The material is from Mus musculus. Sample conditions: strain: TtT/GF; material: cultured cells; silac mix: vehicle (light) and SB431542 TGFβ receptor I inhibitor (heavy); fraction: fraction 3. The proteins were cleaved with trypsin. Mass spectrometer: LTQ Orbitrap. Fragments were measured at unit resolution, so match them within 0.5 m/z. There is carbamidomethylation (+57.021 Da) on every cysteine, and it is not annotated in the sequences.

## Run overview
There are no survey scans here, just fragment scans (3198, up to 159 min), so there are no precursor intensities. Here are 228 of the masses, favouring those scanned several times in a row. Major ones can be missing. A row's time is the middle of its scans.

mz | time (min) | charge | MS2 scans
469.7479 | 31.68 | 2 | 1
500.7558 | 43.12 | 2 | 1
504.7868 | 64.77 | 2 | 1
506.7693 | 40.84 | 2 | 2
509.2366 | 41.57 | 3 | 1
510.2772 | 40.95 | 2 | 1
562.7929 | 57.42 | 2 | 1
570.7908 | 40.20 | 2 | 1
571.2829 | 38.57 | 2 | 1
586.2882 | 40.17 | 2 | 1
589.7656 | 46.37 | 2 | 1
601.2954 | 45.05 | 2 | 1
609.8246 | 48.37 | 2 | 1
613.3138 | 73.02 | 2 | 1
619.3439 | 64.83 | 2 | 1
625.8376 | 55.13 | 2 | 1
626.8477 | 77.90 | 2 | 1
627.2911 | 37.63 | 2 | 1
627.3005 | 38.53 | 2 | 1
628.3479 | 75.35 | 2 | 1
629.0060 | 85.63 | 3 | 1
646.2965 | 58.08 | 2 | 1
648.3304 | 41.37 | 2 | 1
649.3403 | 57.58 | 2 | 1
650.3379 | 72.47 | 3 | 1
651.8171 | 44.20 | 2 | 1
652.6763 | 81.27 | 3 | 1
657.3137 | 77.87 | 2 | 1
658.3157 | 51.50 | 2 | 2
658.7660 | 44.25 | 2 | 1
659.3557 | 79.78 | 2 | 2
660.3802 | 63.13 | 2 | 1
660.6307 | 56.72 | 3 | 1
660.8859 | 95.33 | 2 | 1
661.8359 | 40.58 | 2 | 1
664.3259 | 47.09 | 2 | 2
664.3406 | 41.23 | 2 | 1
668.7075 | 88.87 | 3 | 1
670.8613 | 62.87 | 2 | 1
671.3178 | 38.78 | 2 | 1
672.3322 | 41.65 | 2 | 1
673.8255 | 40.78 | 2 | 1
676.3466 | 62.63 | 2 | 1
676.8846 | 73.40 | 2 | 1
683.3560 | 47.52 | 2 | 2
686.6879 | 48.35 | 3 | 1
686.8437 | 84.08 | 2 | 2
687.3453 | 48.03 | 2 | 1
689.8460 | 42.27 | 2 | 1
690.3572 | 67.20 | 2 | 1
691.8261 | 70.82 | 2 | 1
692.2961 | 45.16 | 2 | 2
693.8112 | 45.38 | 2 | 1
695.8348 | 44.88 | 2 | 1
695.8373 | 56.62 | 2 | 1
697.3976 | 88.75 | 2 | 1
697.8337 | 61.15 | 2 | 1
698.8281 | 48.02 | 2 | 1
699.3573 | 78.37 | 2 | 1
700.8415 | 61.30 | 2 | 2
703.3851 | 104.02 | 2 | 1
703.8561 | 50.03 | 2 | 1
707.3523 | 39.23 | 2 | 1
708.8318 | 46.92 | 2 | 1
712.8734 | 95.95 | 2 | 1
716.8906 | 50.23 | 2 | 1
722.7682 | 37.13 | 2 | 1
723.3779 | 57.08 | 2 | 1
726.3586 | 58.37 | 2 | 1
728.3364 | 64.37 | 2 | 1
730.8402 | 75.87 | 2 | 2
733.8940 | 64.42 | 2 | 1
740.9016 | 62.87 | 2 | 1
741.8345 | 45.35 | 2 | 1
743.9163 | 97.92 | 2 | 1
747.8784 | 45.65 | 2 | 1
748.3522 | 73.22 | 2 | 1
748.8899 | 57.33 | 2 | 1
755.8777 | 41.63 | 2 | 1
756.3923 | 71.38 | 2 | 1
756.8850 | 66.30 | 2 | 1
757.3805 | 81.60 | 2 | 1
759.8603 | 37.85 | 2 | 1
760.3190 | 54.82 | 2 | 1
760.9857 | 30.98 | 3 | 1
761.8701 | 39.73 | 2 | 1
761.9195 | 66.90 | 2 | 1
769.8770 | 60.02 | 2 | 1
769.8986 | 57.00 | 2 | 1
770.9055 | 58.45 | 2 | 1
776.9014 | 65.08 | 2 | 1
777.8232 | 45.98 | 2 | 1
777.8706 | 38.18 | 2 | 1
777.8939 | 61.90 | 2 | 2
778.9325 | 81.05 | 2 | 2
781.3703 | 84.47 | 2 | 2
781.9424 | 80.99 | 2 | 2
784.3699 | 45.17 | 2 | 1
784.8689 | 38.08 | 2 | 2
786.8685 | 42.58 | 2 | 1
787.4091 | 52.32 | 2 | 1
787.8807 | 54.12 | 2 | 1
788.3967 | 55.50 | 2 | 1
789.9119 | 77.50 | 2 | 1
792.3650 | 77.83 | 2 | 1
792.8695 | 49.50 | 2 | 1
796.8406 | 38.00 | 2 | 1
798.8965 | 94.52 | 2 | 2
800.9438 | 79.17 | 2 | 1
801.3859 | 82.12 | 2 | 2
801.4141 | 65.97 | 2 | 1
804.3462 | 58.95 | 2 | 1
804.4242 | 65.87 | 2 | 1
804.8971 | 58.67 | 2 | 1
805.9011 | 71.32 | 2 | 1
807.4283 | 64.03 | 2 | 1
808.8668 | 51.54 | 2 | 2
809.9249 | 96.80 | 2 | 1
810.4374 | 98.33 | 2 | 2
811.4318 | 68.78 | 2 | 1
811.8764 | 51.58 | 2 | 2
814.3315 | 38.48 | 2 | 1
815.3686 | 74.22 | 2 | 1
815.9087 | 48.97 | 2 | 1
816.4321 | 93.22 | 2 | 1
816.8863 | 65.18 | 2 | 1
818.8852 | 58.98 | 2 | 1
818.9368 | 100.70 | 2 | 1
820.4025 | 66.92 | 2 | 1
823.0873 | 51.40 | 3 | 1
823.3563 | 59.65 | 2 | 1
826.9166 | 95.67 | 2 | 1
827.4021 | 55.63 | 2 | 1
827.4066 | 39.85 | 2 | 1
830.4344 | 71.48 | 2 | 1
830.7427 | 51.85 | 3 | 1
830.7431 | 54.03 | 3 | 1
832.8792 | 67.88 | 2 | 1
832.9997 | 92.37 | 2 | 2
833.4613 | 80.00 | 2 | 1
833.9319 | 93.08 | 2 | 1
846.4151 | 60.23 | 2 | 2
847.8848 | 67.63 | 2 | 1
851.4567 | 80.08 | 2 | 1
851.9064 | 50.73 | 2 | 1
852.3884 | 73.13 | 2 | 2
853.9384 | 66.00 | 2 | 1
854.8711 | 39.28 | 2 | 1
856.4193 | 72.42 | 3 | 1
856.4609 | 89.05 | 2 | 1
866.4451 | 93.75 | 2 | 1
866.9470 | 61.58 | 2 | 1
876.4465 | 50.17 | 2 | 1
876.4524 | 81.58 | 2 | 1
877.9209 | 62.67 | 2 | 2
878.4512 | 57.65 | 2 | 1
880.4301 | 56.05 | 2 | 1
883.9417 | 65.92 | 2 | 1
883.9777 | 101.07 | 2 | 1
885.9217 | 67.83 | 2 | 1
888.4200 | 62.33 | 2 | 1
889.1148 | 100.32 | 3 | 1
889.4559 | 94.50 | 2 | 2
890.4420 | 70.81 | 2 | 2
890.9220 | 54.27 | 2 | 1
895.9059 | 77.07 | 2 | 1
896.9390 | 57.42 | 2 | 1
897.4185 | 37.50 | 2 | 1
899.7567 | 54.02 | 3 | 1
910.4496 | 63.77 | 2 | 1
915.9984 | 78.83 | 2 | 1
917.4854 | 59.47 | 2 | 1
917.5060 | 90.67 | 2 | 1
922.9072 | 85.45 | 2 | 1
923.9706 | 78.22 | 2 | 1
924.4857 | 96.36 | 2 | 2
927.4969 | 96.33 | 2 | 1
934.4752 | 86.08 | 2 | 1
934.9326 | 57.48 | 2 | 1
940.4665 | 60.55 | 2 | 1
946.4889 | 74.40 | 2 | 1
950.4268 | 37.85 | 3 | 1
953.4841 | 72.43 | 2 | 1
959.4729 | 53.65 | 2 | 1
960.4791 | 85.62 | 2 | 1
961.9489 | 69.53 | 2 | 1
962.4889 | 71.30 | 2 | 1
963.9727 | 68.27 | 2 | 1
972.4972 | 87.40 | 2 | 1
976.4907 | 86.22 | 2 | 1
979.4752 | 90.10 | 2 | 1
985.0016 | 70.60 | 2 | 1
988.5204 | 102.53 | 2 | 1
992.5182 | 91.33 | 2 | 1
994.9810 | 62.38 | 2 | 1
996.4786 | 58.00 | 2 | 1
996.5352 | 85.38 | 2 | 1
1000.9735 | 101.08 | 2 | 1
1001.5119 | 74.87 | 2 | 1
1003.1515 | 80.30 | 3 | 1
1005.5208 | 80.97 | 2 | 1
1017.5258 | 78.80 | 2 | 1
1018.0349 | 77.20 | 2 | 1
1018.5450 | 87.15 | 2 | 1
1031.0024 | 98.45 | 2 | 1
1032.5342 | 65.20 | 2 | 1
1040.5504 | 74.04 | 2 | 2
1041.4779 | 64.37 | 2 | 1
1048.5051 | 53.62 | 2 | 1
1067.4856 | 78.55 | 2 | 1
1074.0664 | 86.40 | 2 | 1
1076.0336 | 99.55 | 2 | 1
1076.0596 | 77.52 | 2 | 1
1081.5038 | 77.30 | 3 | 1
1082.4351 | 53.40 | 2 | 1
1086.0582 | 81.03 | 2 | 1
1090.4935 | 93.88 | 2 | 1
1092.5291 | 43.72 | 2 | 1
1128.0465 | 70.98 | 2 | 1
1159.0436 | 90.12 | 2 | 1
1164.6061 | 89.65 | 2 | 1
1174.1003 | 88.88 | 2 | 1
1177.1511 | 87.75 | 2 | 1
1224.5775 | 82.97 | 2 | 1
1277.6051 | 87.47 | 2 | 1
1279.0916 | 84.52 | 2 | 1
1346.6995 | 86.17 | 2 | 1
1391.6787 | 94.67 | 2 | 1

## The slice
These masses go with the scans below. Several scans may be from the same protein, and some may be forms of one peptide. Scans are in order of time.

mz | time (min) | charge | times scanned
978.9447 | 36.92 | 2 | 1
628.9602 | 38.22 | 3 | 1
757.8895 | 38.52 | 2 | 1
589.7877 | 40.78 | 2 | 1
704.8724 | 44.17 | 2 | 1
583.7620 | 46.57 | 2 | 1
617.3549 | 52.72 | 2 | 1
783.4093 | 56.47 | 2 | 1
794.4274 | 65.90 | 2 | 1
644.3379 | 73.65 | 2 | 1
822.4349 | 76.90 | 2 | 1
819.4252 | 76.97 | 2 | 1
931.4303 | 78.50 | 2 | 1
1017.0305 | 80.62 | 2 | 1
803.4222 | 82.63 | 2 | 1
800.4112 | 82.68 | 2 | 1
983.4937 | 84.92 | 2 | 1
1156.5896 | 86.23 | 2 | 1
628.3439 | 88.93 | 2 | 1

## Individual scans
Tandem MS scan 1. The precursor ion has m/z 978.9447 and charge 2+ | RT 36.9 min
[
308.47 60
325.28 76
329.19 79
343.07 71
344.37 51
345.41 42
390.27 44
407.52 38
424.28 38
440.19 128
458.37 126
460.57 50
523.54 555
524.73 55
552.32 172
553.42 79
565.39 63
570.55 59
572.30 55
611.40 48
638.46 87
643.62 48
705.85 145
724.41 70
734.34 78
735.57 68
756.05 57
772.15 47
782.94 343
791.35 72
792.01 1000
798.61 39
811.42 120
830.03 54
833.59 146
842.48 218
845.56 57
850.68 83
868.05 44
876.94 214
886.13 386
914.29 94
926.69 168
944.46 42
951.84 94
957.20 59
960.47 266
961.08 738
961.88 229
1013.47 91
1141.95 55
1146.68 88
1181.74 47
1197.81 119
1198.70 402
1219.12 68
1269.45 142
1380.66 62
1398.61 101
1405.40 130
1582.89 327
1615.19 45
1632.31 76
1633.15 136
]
Suggested sequence: SVSTPSEAGSQDSGDGAVGSR(+6) 0.99
From: Cytoplasmic dynein 1 intermediate chain 2 (Dync1i2, O88487)
Fragment assignments:
- 325.28: y3
- 424.28: y4
- 552.32: y6
- 553.42: y6 isotope
- 724.41: y8
- 782.94: y17-H2O²⁺
- 792.01: y17²⁺
- 811.42: y9
- 833.59: y18-H2O²⁺
- 842.48: y18²⁺
- 876.94: y19-H2O²⁺
- 886.13: y19²⁺
- 926.69: y10 or y20-H2O²⁺
- 1013.47: b11-H2O
- 1146.68: b12
- 1198.70: y13
- 1269.45: y14
- 1380.66: y15-H2O
- 1398.61: y15
- 1405.40: b15
- 1582.89: y17

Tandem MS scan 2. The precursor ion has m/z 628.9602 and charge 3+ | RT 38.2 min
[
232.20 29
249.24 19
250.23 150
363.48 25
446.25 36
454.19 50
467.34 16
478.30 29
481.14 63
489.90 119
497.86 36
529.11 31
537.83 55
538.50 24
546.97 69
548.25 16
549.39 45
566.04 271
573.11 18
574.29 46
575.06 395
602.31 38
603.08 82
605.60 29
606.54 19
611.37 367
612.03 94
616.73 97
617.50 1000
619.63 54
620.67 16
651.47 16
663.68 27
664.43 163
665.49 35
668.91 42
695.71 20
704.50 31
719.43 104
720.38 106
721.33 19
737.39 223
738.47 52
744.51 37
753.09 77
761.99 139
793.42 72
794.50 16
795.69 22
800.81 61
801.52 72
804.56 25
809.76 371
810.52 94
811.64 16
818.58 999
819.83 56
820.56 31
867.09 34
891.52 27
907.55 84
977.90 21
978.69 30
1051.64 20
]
Suggested sequence: QHLENDPGSNEDADIPK(+6) 0.99
From: Thioredoxin-like protein 1 (Txnl1, Q8CDN6)
Fragment assignments:
- 232.20: y2-H2O
- 250.23: y2
- 446.25: b8²⁺
- 454.19: y8²⁺
- 478.30: y4
- 489.90: b9²⁺
- 497.86: y9²⁺
- 546.97: b10²⁺
- 549.39: y5
- 566.04: y11-H2O²⁺
- 575.06: y11²⁺
- 611.37: b11²⁺
- 664.43: y6
- 665.49: y6 isotope
- 668.91: b12²⁺
- 704.50: b13²⁺
- 719.43: b6-H2O
- 720.38: b6-NH3
- 721.33: b6-NH3 isotope
- 737.39: b6
- 738.47: b6 isotope
- 761.99: b14²⁺
- 793.42: y7
- 794.50: y7 isotope
- 818.58: b15²⁺
- 867.09: b16²⁺
- 891.52: b8
- 907.55: y8
- 1051.64: y10

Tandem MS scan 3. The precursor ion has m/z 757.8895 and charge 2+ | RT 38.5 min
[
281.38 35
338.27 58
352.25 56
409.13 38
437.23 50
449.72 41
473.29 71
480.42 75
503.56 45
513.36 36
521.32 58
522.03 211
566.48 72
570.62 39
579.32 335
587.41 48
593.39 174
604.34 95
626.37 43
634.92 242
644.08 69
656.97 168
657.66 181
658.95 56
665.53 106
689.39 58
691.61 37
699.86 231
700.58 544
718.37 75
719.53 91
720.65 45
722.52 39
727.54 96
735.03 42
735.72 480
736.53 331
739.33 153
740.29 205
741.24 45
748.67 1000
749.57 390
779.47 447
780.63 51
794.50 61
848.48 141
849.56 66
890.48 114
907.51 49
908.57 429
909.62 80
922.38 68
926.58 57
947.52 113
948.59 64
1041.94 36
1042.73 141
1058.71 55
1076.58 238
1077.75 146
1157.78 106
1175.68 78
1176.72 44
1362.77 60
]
Suggested sequence: DLEDK(+6)EGEIQAGAK(+6) 0.99
From: Cytoplasmic dynein 1 intermediate chain 2 (Dync1i2, O88487)
Fragment assignments:
- 281.38: y3
- 352.25: y4
- 473.29: b4
- 480.42: y5
- 522.03: y10²⁺
- 579.32: y11²⁺ or a5
- 593.39: y6
- 634.92: y12-H2O²⁺
- 644.08: y12²⁺
- 700.58: y13²⁺
- 718.37: b6-H2O
- 719.53: b6-NH3
- 720.65: b6-NH3 isotope
- 722.52: y7
- 748.67: prec-H2O²⁺
- 779.47: y8
- 780.63: y8 isotope
- 890.48: y9-H2O
- 908.57: y9
- 909.62: y9 isotope
- 922.38: b8
- 1042.73: y10
- 1157.78: y11
- 1362.77: b13

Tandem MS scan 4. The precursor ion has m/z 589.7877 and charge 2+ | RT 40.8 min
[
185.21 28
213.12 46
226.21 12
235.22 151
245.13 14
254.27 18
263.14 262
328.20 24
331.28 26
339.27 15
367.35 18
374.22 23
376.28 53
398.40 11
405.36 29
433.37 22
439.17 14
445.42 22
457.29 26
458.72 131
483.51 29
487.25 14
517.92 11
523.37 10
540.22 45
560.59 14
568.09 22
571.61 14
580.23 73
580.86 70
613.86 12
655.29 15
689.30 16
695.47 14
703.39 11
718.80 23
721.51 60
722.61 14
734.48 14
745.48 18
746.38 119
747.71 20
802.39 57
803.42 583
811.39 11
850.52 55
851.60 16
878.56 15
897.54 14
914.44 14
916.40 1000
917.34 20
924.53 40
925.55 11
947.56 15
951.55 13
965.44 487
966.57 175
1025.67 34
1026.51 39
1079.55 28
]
Suggested sequence: VYIGGEDYEK(+6) 0.99
From: Indolethylamine N-methyltransferase (Inmt, P40936)
Fragment assignments:
- 235.22: a2
- 263.14: b2
- 376.28: b3
- 405.36: a4
- 433.37: b4
- 445.42: y3
- 458.72: y8²⁺
- 540.22: y9²⁺
- 580.86: prec-H2O²⁺
- 746.38: y6
- 803.42: y7
- 916.40: y8
- 917.34: y8 isotope
- 1026.51: b9
- 1079.55: y9

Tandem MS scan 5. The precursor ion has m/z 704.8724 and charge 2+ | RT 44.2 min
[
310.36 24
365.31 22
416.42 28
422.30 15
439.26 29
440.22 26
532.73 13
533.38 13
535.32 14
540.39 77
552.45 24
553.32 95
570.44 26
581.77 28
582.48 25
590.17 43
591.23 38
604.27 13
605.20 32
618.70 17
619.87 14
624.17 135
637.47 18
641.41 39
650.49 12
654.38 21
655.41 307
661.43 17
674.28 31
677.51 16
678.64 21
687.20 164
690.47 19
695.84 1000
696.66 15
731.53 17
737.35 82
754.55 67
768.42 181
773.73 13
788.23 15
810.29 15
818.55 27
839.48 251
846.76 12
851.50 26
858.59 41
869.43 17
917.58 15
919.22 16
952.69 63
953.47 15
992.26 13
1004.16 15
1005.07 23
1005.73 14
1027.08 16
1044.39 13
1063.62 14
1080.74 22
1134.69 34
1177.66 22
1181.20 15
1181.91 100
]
Suggested sequence: QVTQLAIDTEER(+6) 0.99
From: Eukaryotic translation initiation factor 4 gamma 1 (Eif4g1, Q6NZJ6)
Fragment assignments:
- 310.36: y2
- 540.39: y4
- 552.45: b5-H2O
- 553.32: b5-NH3
- 570.44: b5
- 641.41: b6
- 655.41: y5
- 695.84: prec-H2O²⁺
- 754.55: b7
- 768.42: y6
- 839.48: y7
- 851.50: b8-H2O
- 1080.74: y9
- 1181.91: y10

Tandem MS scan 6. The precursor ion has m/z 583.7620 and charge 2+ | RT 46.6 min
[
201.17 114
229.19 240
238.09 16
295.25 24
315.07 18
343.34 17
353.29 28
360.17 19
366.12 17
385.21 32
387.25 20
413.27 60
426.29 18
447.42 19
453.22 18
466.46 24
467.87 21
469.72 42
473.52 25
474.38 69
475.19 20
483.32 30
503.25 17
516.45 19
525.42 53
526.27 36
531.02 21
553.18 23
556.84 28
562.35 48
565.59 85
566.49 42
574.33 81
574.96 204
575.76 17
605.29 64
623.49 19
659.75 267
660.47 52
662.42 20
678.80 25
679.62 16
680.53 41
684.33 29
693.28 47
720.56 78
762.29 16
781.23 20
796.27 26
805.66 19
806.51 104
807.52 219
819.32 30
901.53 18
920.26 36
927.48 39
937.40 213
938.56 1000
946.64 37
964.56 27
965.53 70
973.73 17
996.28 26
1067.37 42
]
Suggested sequence: VEMSDMSFSK(+6) 0.99
From: Beta-2-microglobulin (B2m, P01887)
Fragment assignments:
- 201.17: a2
- 229.19: b2
- 474.38: y4
- 475.19: y4 isotope
- 562.35: b5
- 574.96: prec-H2O²⁺
- 693.28: b6
- 720.56: y6
- 807.52: y7
- 927.48: b8
- 938.56: y8

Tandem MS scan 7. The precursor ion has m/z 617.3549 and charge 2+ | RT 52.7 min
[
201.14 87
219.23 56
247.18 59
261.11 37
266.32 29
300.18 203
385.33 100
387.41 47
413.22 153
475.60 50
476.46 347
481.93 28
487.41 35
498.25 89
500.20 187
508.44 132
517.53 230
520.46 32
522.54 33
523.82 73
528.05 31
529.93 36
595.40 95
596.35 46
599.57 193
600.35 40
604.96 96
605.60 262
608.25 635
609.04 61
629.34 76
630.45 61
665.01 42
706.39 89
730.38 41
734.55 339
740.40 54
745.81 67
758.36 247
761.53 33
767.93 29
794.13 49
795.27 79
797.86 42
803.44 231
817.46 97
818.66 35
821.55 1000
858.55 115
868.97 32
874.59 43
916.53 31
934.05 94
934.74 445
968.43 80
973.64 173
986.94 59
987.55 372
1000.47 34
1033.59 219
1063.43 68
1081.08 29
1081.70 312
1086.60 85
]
Suggested sequence: AEVLSEEPILK(+6) 0.99
From: eIF5-mimic protein 2 (Bzw1, Q9CQC6)
Fragment assignments:
- 201.14: b2
- 266.32: y2
- 300.18: b3
- 385.33: a4
- 413.22: b4
- 476.46: y4
- 500.20: b5
- 508.44: y9-H2O²⁺
- 517.53: y9²⁺
- 605.60: y5
- 608.25: prec-H2O²⁺
- 629.34: b6
- 730.38: a7
- 734.55: y6
- 740.40: b7-H2O
- 758.36: b7
- 803.44: y7-H2O
- 821.55: y7
- 916.53: y8-H2O
- 934.74: y8
- 968.43: b9
- 1033.59: y9
- 1081.70: b10

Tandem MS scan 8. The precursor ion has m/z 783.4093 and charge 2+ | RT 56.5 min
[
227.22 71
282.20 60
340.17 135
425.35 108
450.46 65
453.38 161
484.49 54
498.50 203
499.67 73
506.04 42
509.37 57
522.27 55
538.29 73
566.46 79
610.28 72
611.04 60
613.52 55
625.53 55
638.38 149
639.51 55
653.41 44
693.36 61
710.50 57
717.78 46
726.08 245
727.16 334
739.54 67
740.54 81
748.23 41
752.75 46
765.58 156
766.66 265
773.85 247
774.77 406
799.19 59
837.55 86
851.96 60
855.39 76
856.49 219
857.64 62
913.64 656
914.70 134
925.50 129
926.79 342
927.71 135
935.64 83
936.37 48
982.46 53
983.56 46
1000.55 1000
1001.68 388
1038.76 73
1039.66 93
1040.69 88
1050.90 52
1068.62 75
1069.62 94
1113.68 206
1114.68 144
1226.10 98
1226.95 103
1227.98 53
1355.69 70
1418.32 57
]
Suggested sequence: IPELLSGGSVDSETR(+6) 0.99
From: Leukocyte elastase inhibitor (Serpinb9, O08797)
Fragment assignments:
- 282.20: y2
- 340.17: b3
- 425.35: a4
- 453.38: b4
- 498.50: y4
- 499.67: y4 isotope
- 566.46: b5
- 613.52: y5
- 625.53: a6
- 653.41: b6
- 710.50: b7
- 727.16: y14²⁺
- 739.54: a8
- 774.77: prec-H2O²⁺
- 856.49: y8
- 857.64: y8 isotope
- 913.64: y9
- 914.70: y9 isotope
- 935.64: b10-H2O
- 982.46: y10-H2O
- 1000.55: y10
- 1001.68: y10 isotope
- 1068.62: b11
- 1113.68: y11
- 1114.68: y11 isotope
- 1226.95: y12
- 1227.98: y12 isotope
- 1355.69: y13

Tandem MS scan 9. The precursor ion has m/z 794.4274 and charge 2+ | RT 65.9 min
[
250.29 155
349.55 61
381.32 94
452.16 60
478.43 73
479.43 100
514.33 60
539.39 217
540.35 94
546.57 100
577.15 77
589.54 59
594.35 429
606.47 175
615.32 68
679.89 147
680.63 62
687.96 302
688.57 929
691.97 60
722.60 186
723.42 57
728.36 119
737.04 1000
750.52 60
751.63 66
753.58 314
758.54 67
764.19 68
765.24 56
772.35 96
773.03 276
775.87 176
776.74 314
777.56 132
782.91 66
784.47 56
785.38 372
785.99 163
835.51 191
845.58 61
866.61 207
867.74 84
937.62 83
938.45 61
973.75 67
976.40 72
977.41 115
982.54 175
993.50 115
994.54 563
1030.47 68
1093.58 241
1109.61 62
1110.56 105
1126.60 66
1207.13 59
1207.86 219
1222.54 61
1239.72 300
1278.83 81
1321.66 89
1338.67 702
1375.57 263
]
Suggested sequence: DPPANVQLFQEVPK(+6) 0.99
From: Xanthine dehydrogenase/oxidase (Xdh, Q00519)
Fragment assignments:
- 250.29: y2
- 349.55: y3
- 381.32: b4
- 478.43: y4
- 577.15: b6-NH3
- 589.54: y5-NH3
- 594.35: b6
- 606.47: y5
- 688.57: y12²⁺
- 722.60: b7
- 723.42: b7 isotope
- 737.04: y13²⁺
- 753.58: y6
- 785.38: prec-H2O²⁺
- 835.51: b8
- 866.61: y7
- 867.74: y7 isotope
- 982.54: b9
- 994.54: y8
- 1093.58: y9 or b10-NH3
- 1110.56: b10
- 1207.86: y10
- 1222.54: b11-NH3
- 1239.72: b11
- 1278.83: y11
- 1321.66: b12-NH3
- 1338.67: b12

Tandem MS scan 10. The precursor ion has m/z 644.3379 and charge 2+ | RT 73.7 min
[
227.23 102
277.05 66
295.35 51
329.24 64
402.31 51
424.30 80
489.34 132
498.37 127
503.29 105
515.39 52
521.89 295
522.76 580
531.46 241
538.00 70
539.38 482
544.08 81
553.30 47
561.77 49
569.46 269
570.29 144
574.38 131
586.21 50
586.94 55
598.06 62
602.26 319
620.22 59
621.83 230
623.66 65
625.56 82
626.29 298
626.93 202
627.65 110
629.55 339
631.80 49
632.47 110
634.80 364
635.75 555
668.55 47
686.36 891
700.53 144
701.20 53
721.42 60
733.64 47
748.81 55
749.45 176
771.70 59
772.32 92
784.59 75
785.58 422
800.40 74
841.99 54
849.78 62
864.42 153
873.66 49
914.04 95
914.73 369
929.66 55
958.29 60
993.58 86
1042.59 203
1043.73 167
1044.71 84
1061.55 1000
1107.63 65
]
Suggested sequence: ILFEVFDENR(+6) 0.98
From: E3 ubiquitin-protein ligase NEDD4 (Nedd4, P46935) (or a close relative)
Fragment assignments:
- 227.23: b2
- 295.35: y2
- 424.30: y3
- 503.29: b4
- 531.46: y8²⁺
- 539.38: y4
- 574.38: a5
- 602.26: b5
- 635.75: prec-H2O²⁺
- 686.36: y5
- 721.42: a6
- 749.45: b6
- 785.58: y6
- 864.42: b7
- 914.73: y7
- 993.58: b8
- 1061.55: y8
- 1107.63: b9

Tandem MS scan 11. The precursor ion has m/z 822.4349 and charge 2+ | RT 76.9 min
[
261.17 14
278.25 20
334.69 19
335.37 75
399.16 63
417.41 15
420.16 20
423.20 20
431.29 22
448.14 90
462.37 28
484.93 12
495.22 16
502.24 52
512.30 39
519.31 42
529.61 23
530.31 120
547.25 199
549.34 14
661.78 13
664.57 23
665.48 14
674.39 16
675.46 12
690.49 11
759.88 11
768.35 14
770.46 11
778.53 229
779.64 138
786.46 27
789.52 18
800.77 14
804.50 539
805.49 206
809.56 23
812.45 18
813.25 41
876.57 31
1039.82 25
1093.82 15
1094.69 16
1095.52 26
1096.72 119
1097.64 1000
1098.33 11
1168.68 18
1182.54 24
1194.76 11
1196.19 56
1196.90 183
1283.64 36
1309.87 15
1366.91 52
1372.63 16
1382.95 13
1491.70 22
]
Suggested sequence: NYGLVPEEDITFIK(+6) 0.85
From: Deoxynucleoside triphosphate triphosphohydrolase SAMHD1 (Samhd1, Q60710)
Fragment assignments:
- 278.25: b2
- 335.37: b3
- 420.16: a4
- 431.29: b4-NH3
- 448.14: b4
- 519.31: a5
- 530.31: b5-NH3
- 547.25: b5
- 1097.64: y9
- 1196.90: y10
- 1366.91: y12
- 1491.70: b13

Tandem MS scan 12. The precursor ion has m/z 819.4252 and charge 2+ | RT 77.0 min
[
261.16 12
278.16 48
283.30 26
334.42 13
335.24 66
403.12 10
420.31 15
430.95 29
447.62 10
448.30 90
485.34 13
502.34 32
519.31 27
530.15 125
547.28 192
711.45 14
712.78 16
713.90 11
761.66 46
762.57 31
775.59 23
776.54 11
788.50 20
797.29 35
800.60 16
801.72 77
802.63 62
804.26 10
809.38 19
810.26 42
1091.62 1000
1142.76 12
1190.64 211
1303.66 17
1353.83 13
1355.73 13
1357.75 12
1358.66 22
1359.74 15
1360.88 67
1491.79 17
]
Compared with scan 11, this peptide measures about 6.02 Da lighter. The peaks in common include that scan's b2, b3, b4, b5 and b13. Moved by the same mass: scan 11's y9 to 1091.62, y10 to 1190.64, y12 to 1360.88.
Suggested sequence: NYGLVPEEDITFIK 0.90
From: Deoxynucleoside triphosphate triphosphohydrolase SAMHD1 (Samhd1, Q60710)
Fragment assignments:
- 261.16: b2-NH3
- 278.16: b2
- 335.24: b3
- 448.30: b4
- 519.31: a5
- 530.15: b5-NH3
- 547.28: b5
- 1091.62: y9
- 1190.64: y10
- 1360.88: y12
- 1491.79: b13

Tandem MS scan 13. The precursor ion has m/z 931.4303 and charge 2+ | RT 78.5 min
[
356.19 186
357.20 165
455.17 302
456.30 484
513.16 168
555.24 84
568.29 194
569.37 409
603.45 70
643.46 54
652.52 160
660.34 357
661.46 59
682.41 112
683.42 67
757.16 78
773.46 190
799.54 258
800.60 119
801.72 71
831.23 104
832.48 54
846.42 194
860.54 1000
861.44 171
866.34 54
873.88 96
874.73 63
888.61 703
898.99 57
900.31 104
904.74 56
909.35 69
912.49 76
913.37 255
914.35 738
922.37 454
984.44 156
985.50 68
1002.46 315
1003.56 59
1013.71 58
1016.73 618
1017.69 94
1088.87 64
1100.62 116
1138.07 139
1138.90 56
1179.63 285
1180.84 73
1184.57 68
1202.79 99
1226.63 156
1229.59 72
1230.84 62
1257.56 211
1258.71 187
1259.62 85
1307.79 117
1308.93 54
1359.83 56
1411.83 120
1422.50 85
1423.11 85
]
Suggested sequence: FYEDQYGVSLFNSMR(+6) 0.99
From: Protein Niban 2 (Niban2, Q8R1F1)
Fragment assignments:
- 513.16: y4
- 555.24: b4
- 643.46: y5-NH3
- 660.34: y5
- 661.46: y5 isotope
- 773.46: y6
- 846.42: b6
- 860.54: y7
- 861.44: y7 isotope
- 922.37: prec-H2O²⁺
- 984.44: b8-H2O
- 1002.46: b8
- 1003.56: b8 isotope
- 1016.73: y9
- 1017.69: y9 isotope
- 1179.63: y10
- 1184.57: b10-H2O
- 1307.79: y11
- 1308.93: y11 isotope

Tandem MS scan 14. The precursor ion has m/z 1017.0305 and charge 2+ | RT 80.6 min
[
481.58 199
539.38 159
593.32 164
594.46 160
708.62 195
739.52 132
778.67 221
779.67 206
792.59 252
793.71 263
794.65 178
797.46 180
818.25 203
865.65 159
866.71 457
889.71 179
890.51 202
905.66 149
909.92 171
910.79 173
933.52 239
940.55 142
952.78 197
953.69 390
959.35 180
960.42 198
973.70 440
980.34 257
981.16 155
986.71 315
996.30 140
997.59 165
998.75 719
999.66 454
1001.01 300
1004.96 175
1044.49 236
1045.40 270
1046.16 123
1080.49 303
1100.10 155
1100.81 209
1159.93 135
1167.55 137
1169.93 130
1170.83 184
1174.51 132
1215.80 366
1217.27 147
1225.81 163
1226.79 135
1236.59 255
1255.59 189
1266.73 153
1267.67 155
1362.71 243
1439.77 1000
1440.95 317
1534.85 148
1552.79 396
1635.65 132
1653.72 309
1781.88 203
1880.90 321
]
Suggested sequence: LLSEEVFDFSSGQITQVK(+6) 0.99
From: Exportin-1 (Xpo1, Q6P5F9)
Fragment assignments:
- 481.58: y4
- 866.71: y8
- 905.66: a8
- 933.52: b8
- 953.69: y9
- 1080.49: b9
- 1100.81: y10
- 1167.55: b10
- 1215.80: y11
- 1236.59: b11-H2O
- 1362.71: y12
- 1439.77: b13
- 1440.95: b13 isotope
- 1534.85: b14-H2O
- 1552.79: b14
- 1653.72: b15
- 1781.88: b16
- 1880.90: b17

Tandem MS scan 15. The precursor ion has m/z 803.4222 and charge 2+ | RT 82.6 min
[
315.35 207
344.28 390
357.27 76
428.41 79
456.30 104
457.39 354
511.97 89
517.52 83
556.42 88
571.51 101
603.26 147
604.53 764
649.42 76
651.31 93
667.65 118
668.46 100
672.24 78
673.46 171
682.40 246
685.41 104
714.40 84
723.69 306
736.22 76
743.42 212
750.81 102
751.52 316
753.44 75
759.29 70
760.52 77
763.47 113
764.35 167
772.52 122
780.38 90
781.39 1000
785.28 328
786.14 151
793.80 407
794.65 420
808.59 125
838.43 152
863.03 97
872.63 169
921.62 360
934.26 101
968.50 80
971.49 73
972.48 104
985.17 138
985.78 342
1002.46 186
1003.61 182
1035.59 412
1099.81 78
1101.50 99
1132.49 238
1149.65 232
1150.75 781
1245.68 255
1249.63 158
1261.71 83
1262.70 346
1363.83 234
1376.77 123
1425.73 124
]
Suggested sequence: IENVDNLGFFIYR(+6) 0.99
From: Integral membrane protein 2B (Itm2b, O89051)
Fragment assignments:
- 344.28: y2
- 357.27: b3
- 428.41: a4
- 456.30: b4
- 457.39: y3
- 604.53: y4
- 673.46: y11-H2O²⁺
- 682.40: y11²⁺
- 685.41: b6
- 751.52: y5
- 780.38: b7-H2O
- 794.65: prec-H2O²⁺
- 808.59: y6
- 838.43: b8-NH3
- 921.62: y7
- 1002.46: b9
- 1035.59: y8
- 1149.65: b10
- 1150.75: y9
- 1245.68: b11-NH3
- 1249.63: y10
- 1262.70: b11
- 1363.83: y11
- 1425.73: b12

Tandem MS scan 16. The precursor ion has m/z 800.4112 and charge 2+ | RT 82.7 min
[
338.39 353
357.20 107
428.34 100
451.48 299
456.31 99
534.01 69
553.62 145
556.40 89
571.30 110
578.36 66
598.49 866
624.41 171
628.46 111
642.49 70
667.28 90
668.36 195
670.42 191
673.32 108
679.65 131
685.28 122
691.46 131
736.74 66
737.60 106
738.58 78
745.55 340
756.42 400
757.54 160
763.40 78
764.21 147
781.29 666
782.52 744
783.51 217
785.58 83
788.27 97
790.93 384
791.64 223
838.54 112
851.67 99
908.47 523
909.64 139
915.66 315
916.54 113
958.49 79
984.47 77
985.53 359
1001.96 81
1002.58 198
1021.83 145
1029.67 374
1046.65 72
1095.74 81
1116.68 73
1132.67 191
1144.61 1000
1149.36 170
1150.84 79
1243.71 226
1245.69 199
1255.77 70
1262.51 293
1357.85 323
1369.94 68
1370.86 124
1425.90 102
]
Compared with scan 15, this peptide measures about 6.02 Da lighter. Shared peaks include scan 15's b3, b4, b9 and b12. Shifted by that mass: that scan's y2 to 338.39, y3 to 451.48, y4 to 598.49, y5 to 745.55, y7 to 915.66.
Suggested sequence: IENVDNLGFFIYR 0.99
From: Integral membrane protein 2B (Itm2b, O89051)
Fragment assignments:
- 338.39: y2
- 357.20: b3
- 428.34: a4
- 451.48: y3
- 456.31: b4
- 571.30: b5
- 598.49: y4
- 668.36: b6-NH3
- 679.65: y11²⁺
- 745.55: y5
- 790.93: prec-H2O²⁺
- 838.54: b8-NH3
- 915.66: y7
- 916.54: y7 isotope
- 984.47: b9-H2O
- 1002.58: b9
- 1029.67: y8
- 1132.67: b10-NH3
- 1144.61: y9
- 1243.71: y10
- 1245.69: b11-NH3
- 1357.85: y11
- 1425.90: b12

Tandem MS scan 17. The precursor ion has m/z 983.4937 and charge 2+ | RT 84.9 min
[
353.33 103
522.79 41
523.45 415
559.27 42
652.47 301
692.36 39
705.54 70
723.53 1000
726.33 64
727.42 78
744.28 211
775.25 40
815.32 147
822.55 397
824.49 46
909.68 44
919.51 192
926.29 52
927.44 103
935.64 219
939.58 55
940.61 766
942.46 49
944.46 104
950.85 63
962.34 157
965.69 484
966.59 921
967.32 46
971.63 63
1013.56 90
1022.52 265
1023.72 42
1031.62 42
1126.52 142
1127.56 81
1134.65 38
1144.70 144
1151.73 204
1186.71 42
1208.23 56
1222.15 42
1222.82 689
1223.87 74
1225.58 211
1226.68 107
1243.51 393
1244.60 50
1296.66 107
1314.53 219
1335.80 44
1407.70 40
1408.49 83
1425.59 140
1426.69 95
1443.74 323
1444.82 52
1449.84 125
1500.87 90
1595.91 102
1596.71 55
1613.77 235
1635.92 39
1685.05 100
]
Suggested sequence: DTNGENIAESLVAEGLATR(+6) 0.99
From: Staphylococcal nuclease domain-containing protein 1 (Snd1, Q78PY7)
Fragment assignments:
- 353.33: y3
- 523.45: y5
- 652.47: y6
- 705.54: y7-H2O
- 723.53: y7
- 726.33: b7-H2O
- 727.42: b7-NH3
- 744.28: b7
- 815.32: b8
- 822.55: y8
- 927.44: b9-NH3
- 935.64: y9
- 944.46: b9
- 1013.56: b10-H2O
- 1022.52: y10
- 1031.62: b10
- 1126.52: b11-H2O
- 1134.65: y11-NH3
- 1144.70: b11
- 1151.73: y11
- 1222.82: y12
- 1223.87: y12 isotope
- 1225.58: b12-H2O
- 1243.51: b12
- 1244.60: b12 isotope
- 1296.66: b13-H2O
- 1314.53: b13
- 1335.80: y13
- 1425.59: b14-H2O
- 1443.74: b14
- 1444.82: b14 isotope
- 1449.84: y14
- 1500.87: b15
- 1595.91: b16-H2O
- 1613.77: b16
- 1635.92: y16
- 1685.05: b17

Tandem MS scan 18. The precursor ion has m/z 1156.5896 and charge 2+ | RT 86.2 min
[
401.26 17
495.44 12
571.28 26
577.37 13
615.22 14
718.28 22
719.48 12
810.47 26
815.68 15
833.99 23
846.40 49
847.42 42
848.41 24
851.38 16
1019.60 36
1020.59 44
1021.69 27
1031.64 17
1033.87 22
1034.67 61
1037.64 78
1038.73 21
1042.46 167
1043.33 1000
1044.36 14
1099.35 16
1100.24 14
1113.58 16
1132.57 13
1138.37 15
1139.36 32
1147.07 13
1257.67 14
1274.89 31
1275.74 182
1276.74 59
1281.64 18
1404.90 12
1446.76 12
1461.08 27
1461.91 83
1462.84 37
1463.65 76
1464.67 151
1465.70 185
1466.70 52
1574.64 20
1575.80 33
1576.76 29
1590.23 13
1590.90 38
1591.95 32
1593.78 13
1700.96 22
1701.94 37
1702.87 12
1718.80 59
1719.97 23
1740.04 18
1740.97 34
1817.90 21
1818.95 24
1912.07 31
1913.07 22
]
Suggested sequence: NLPGLVQEGEPFSEEATLFTK(+6) 0.99
From: Staphylococcal nuclease domain-containing protein 1 (Snd1, Q78PY7)
Fragment assignments:
- 495.44: b5
- 1019.60: b10-H2O
- 1020.59: b10-NH3
- 1021.69: b10-NH3 isotope
- 1031.64: y9
- 1037.64: b10
- 1038.73: b10 isotope
- 1043.33: y19²⁺
- 1275.74: y11
- 1276.74: y11 isotope
- 1461.91: y13
- 1462.84: y13 isotope
- 1590.90: y14
- 1591.95: y14 isotope
- 1700.96: y15-H2O
- 1701.94: y15-NH3
- 1702.87: y15-NH3 isotope
- 1718.80: y15
- 1719.97: y15 isotope
- 1817.90: y16
- 1818.95: y16 isotope
- 1912.07: b18

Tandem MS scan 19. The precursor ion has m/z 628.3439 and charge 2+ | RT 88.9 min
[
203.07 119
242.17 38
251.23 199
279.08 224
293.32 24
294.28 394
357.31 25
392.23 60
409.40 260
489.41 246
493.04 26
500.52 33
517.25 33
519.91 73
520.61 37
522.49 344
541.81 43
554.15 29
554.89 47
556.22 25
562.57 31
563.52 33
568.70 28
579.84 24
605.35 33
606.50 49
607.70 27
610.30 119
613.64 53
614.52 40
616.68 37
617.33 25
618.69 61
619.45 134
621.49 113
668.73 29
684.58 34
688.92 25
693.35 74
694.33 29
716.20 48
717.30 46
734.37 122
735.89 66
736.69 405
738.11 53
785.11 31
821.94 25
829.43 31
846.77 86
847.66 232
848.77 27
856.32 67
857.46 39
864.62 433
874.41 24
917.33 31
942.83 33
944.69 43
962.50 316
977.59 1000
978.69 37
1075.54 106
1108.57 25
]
Suggested sequence: FMLQDVLDLR(+6) 0.98
From: Eukaryotic translation initiation factor 4 gamma 1 (Eif4g1, Q6NZJ6) (or a close relative)
Fragment assignments:
- 251.23: a2
- 279.08: b2
- 294.28: y2
- 409.40: y3
- 489.41: y8²⁺
- 522.49: y4
- 617.33: b5-H2O
- 619.45: prec-H2O²⁺
- 621.49: y5
- 734.37: b6
- 736.69: y6
- 829.43: b7-H2O
- 847.66: b7
- 848.77: b7 isotope
- 864.62: y7
- 962.50: b8
- 977.59: y8
- 978.69: y8 isotope
- 1075.54: b9
- 1108.57: y9

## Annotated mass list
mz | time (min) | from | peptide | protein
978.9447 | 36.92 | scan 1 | SVSTPSEAGSQDSGDGAVGSR(+6) | Dync1i2
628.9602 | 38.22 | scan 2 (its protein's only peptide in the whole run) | QHLENDPGSNEDADIPK(+6) | Txnl1 (rests on one peptide)
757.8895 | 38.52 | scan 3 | DLEDK(+6)EGEIQAGAK(+6) | Dync1i2
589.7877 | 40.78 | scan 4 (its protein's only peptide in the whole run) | VYIGGEDYEK(+6) | Inmt (rests on one peptide)
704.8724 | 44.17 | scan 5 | QVTQLAIDTEER(+6) | Eif4g1
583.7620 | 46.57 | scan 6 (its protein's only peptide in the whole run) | VEMSDMSFSK(+6) | B2m (rests on one peptide)
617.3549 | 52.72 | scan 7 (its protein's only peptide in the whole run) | AEVLSEEPILK(+6) | Bzw1 (rests on one peptide)
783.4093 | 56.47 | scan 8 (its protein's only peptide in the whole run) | IPELLSGGSVDSETR(+6) | Serpinb9 (rests on one peptide)
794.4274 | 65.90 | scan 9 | DPPANVQLFQEVPK(+6) | Xdh
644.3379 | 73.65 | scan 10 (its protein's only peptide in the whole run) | ILFEVFDENR(+6) | Nedd4 (or a close relative) (rests on one peptide)
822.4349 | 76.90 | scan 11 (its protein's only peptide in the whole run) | NYGLVPEEDITFIK(+6) | Samhd1 (rests on one peptide)
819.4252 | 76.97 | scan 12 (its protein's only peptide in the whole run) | NYGLVPEEDITFIK | Samhd1 (rests on one peptide)
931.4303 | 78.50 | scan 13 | FYEDQYGVSLFNSMR(+6) | Niban2
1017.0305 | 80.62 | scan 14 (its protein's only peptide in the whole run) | LLSEEVFDFSSGQITQVK(+6) | Xpo1 (rests on one peptide)
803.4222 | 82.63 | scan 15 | IENVDNLGFFIYR(+6) | Itm2b
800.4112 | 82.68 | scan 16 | IENVDNLGFFIYR | Itm2b
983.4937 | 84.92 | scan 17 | DTNGENIAESLVAEGLATR(+6) | Snd1
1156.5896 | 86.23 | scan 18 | NLPGLVQEGEPFSEEATLFTK(+6) | Snd1
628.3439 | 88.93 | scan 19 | FMLQDVLDLR(+6) | Eif4g1 (or a close relative)

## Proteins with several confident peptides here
- Scans 1 and 3: 2 peptides of Cytoplasmic dynein 1 intermediate chain 2 (Dync1i2, O88487). These scans cover residues 86-106 and 225-238 of its 612 residues.
- Scans 5 and 19: 2 peptides of Eukaryotic translation initiation factor 4 gamma 1 (Eif4g1, Q6NZJ6). These scans cover residues 786-797 and 981-990 of its 1600 residues. 1 of the peptides could also come from a close relative.
- Scans 17 and 18: 2 peptides of Staphylococcal nuclease domain-containing protein 1 (Snd1, Q78PY7). These scans cover residues 117-135 and 566-586 of its 910 residues.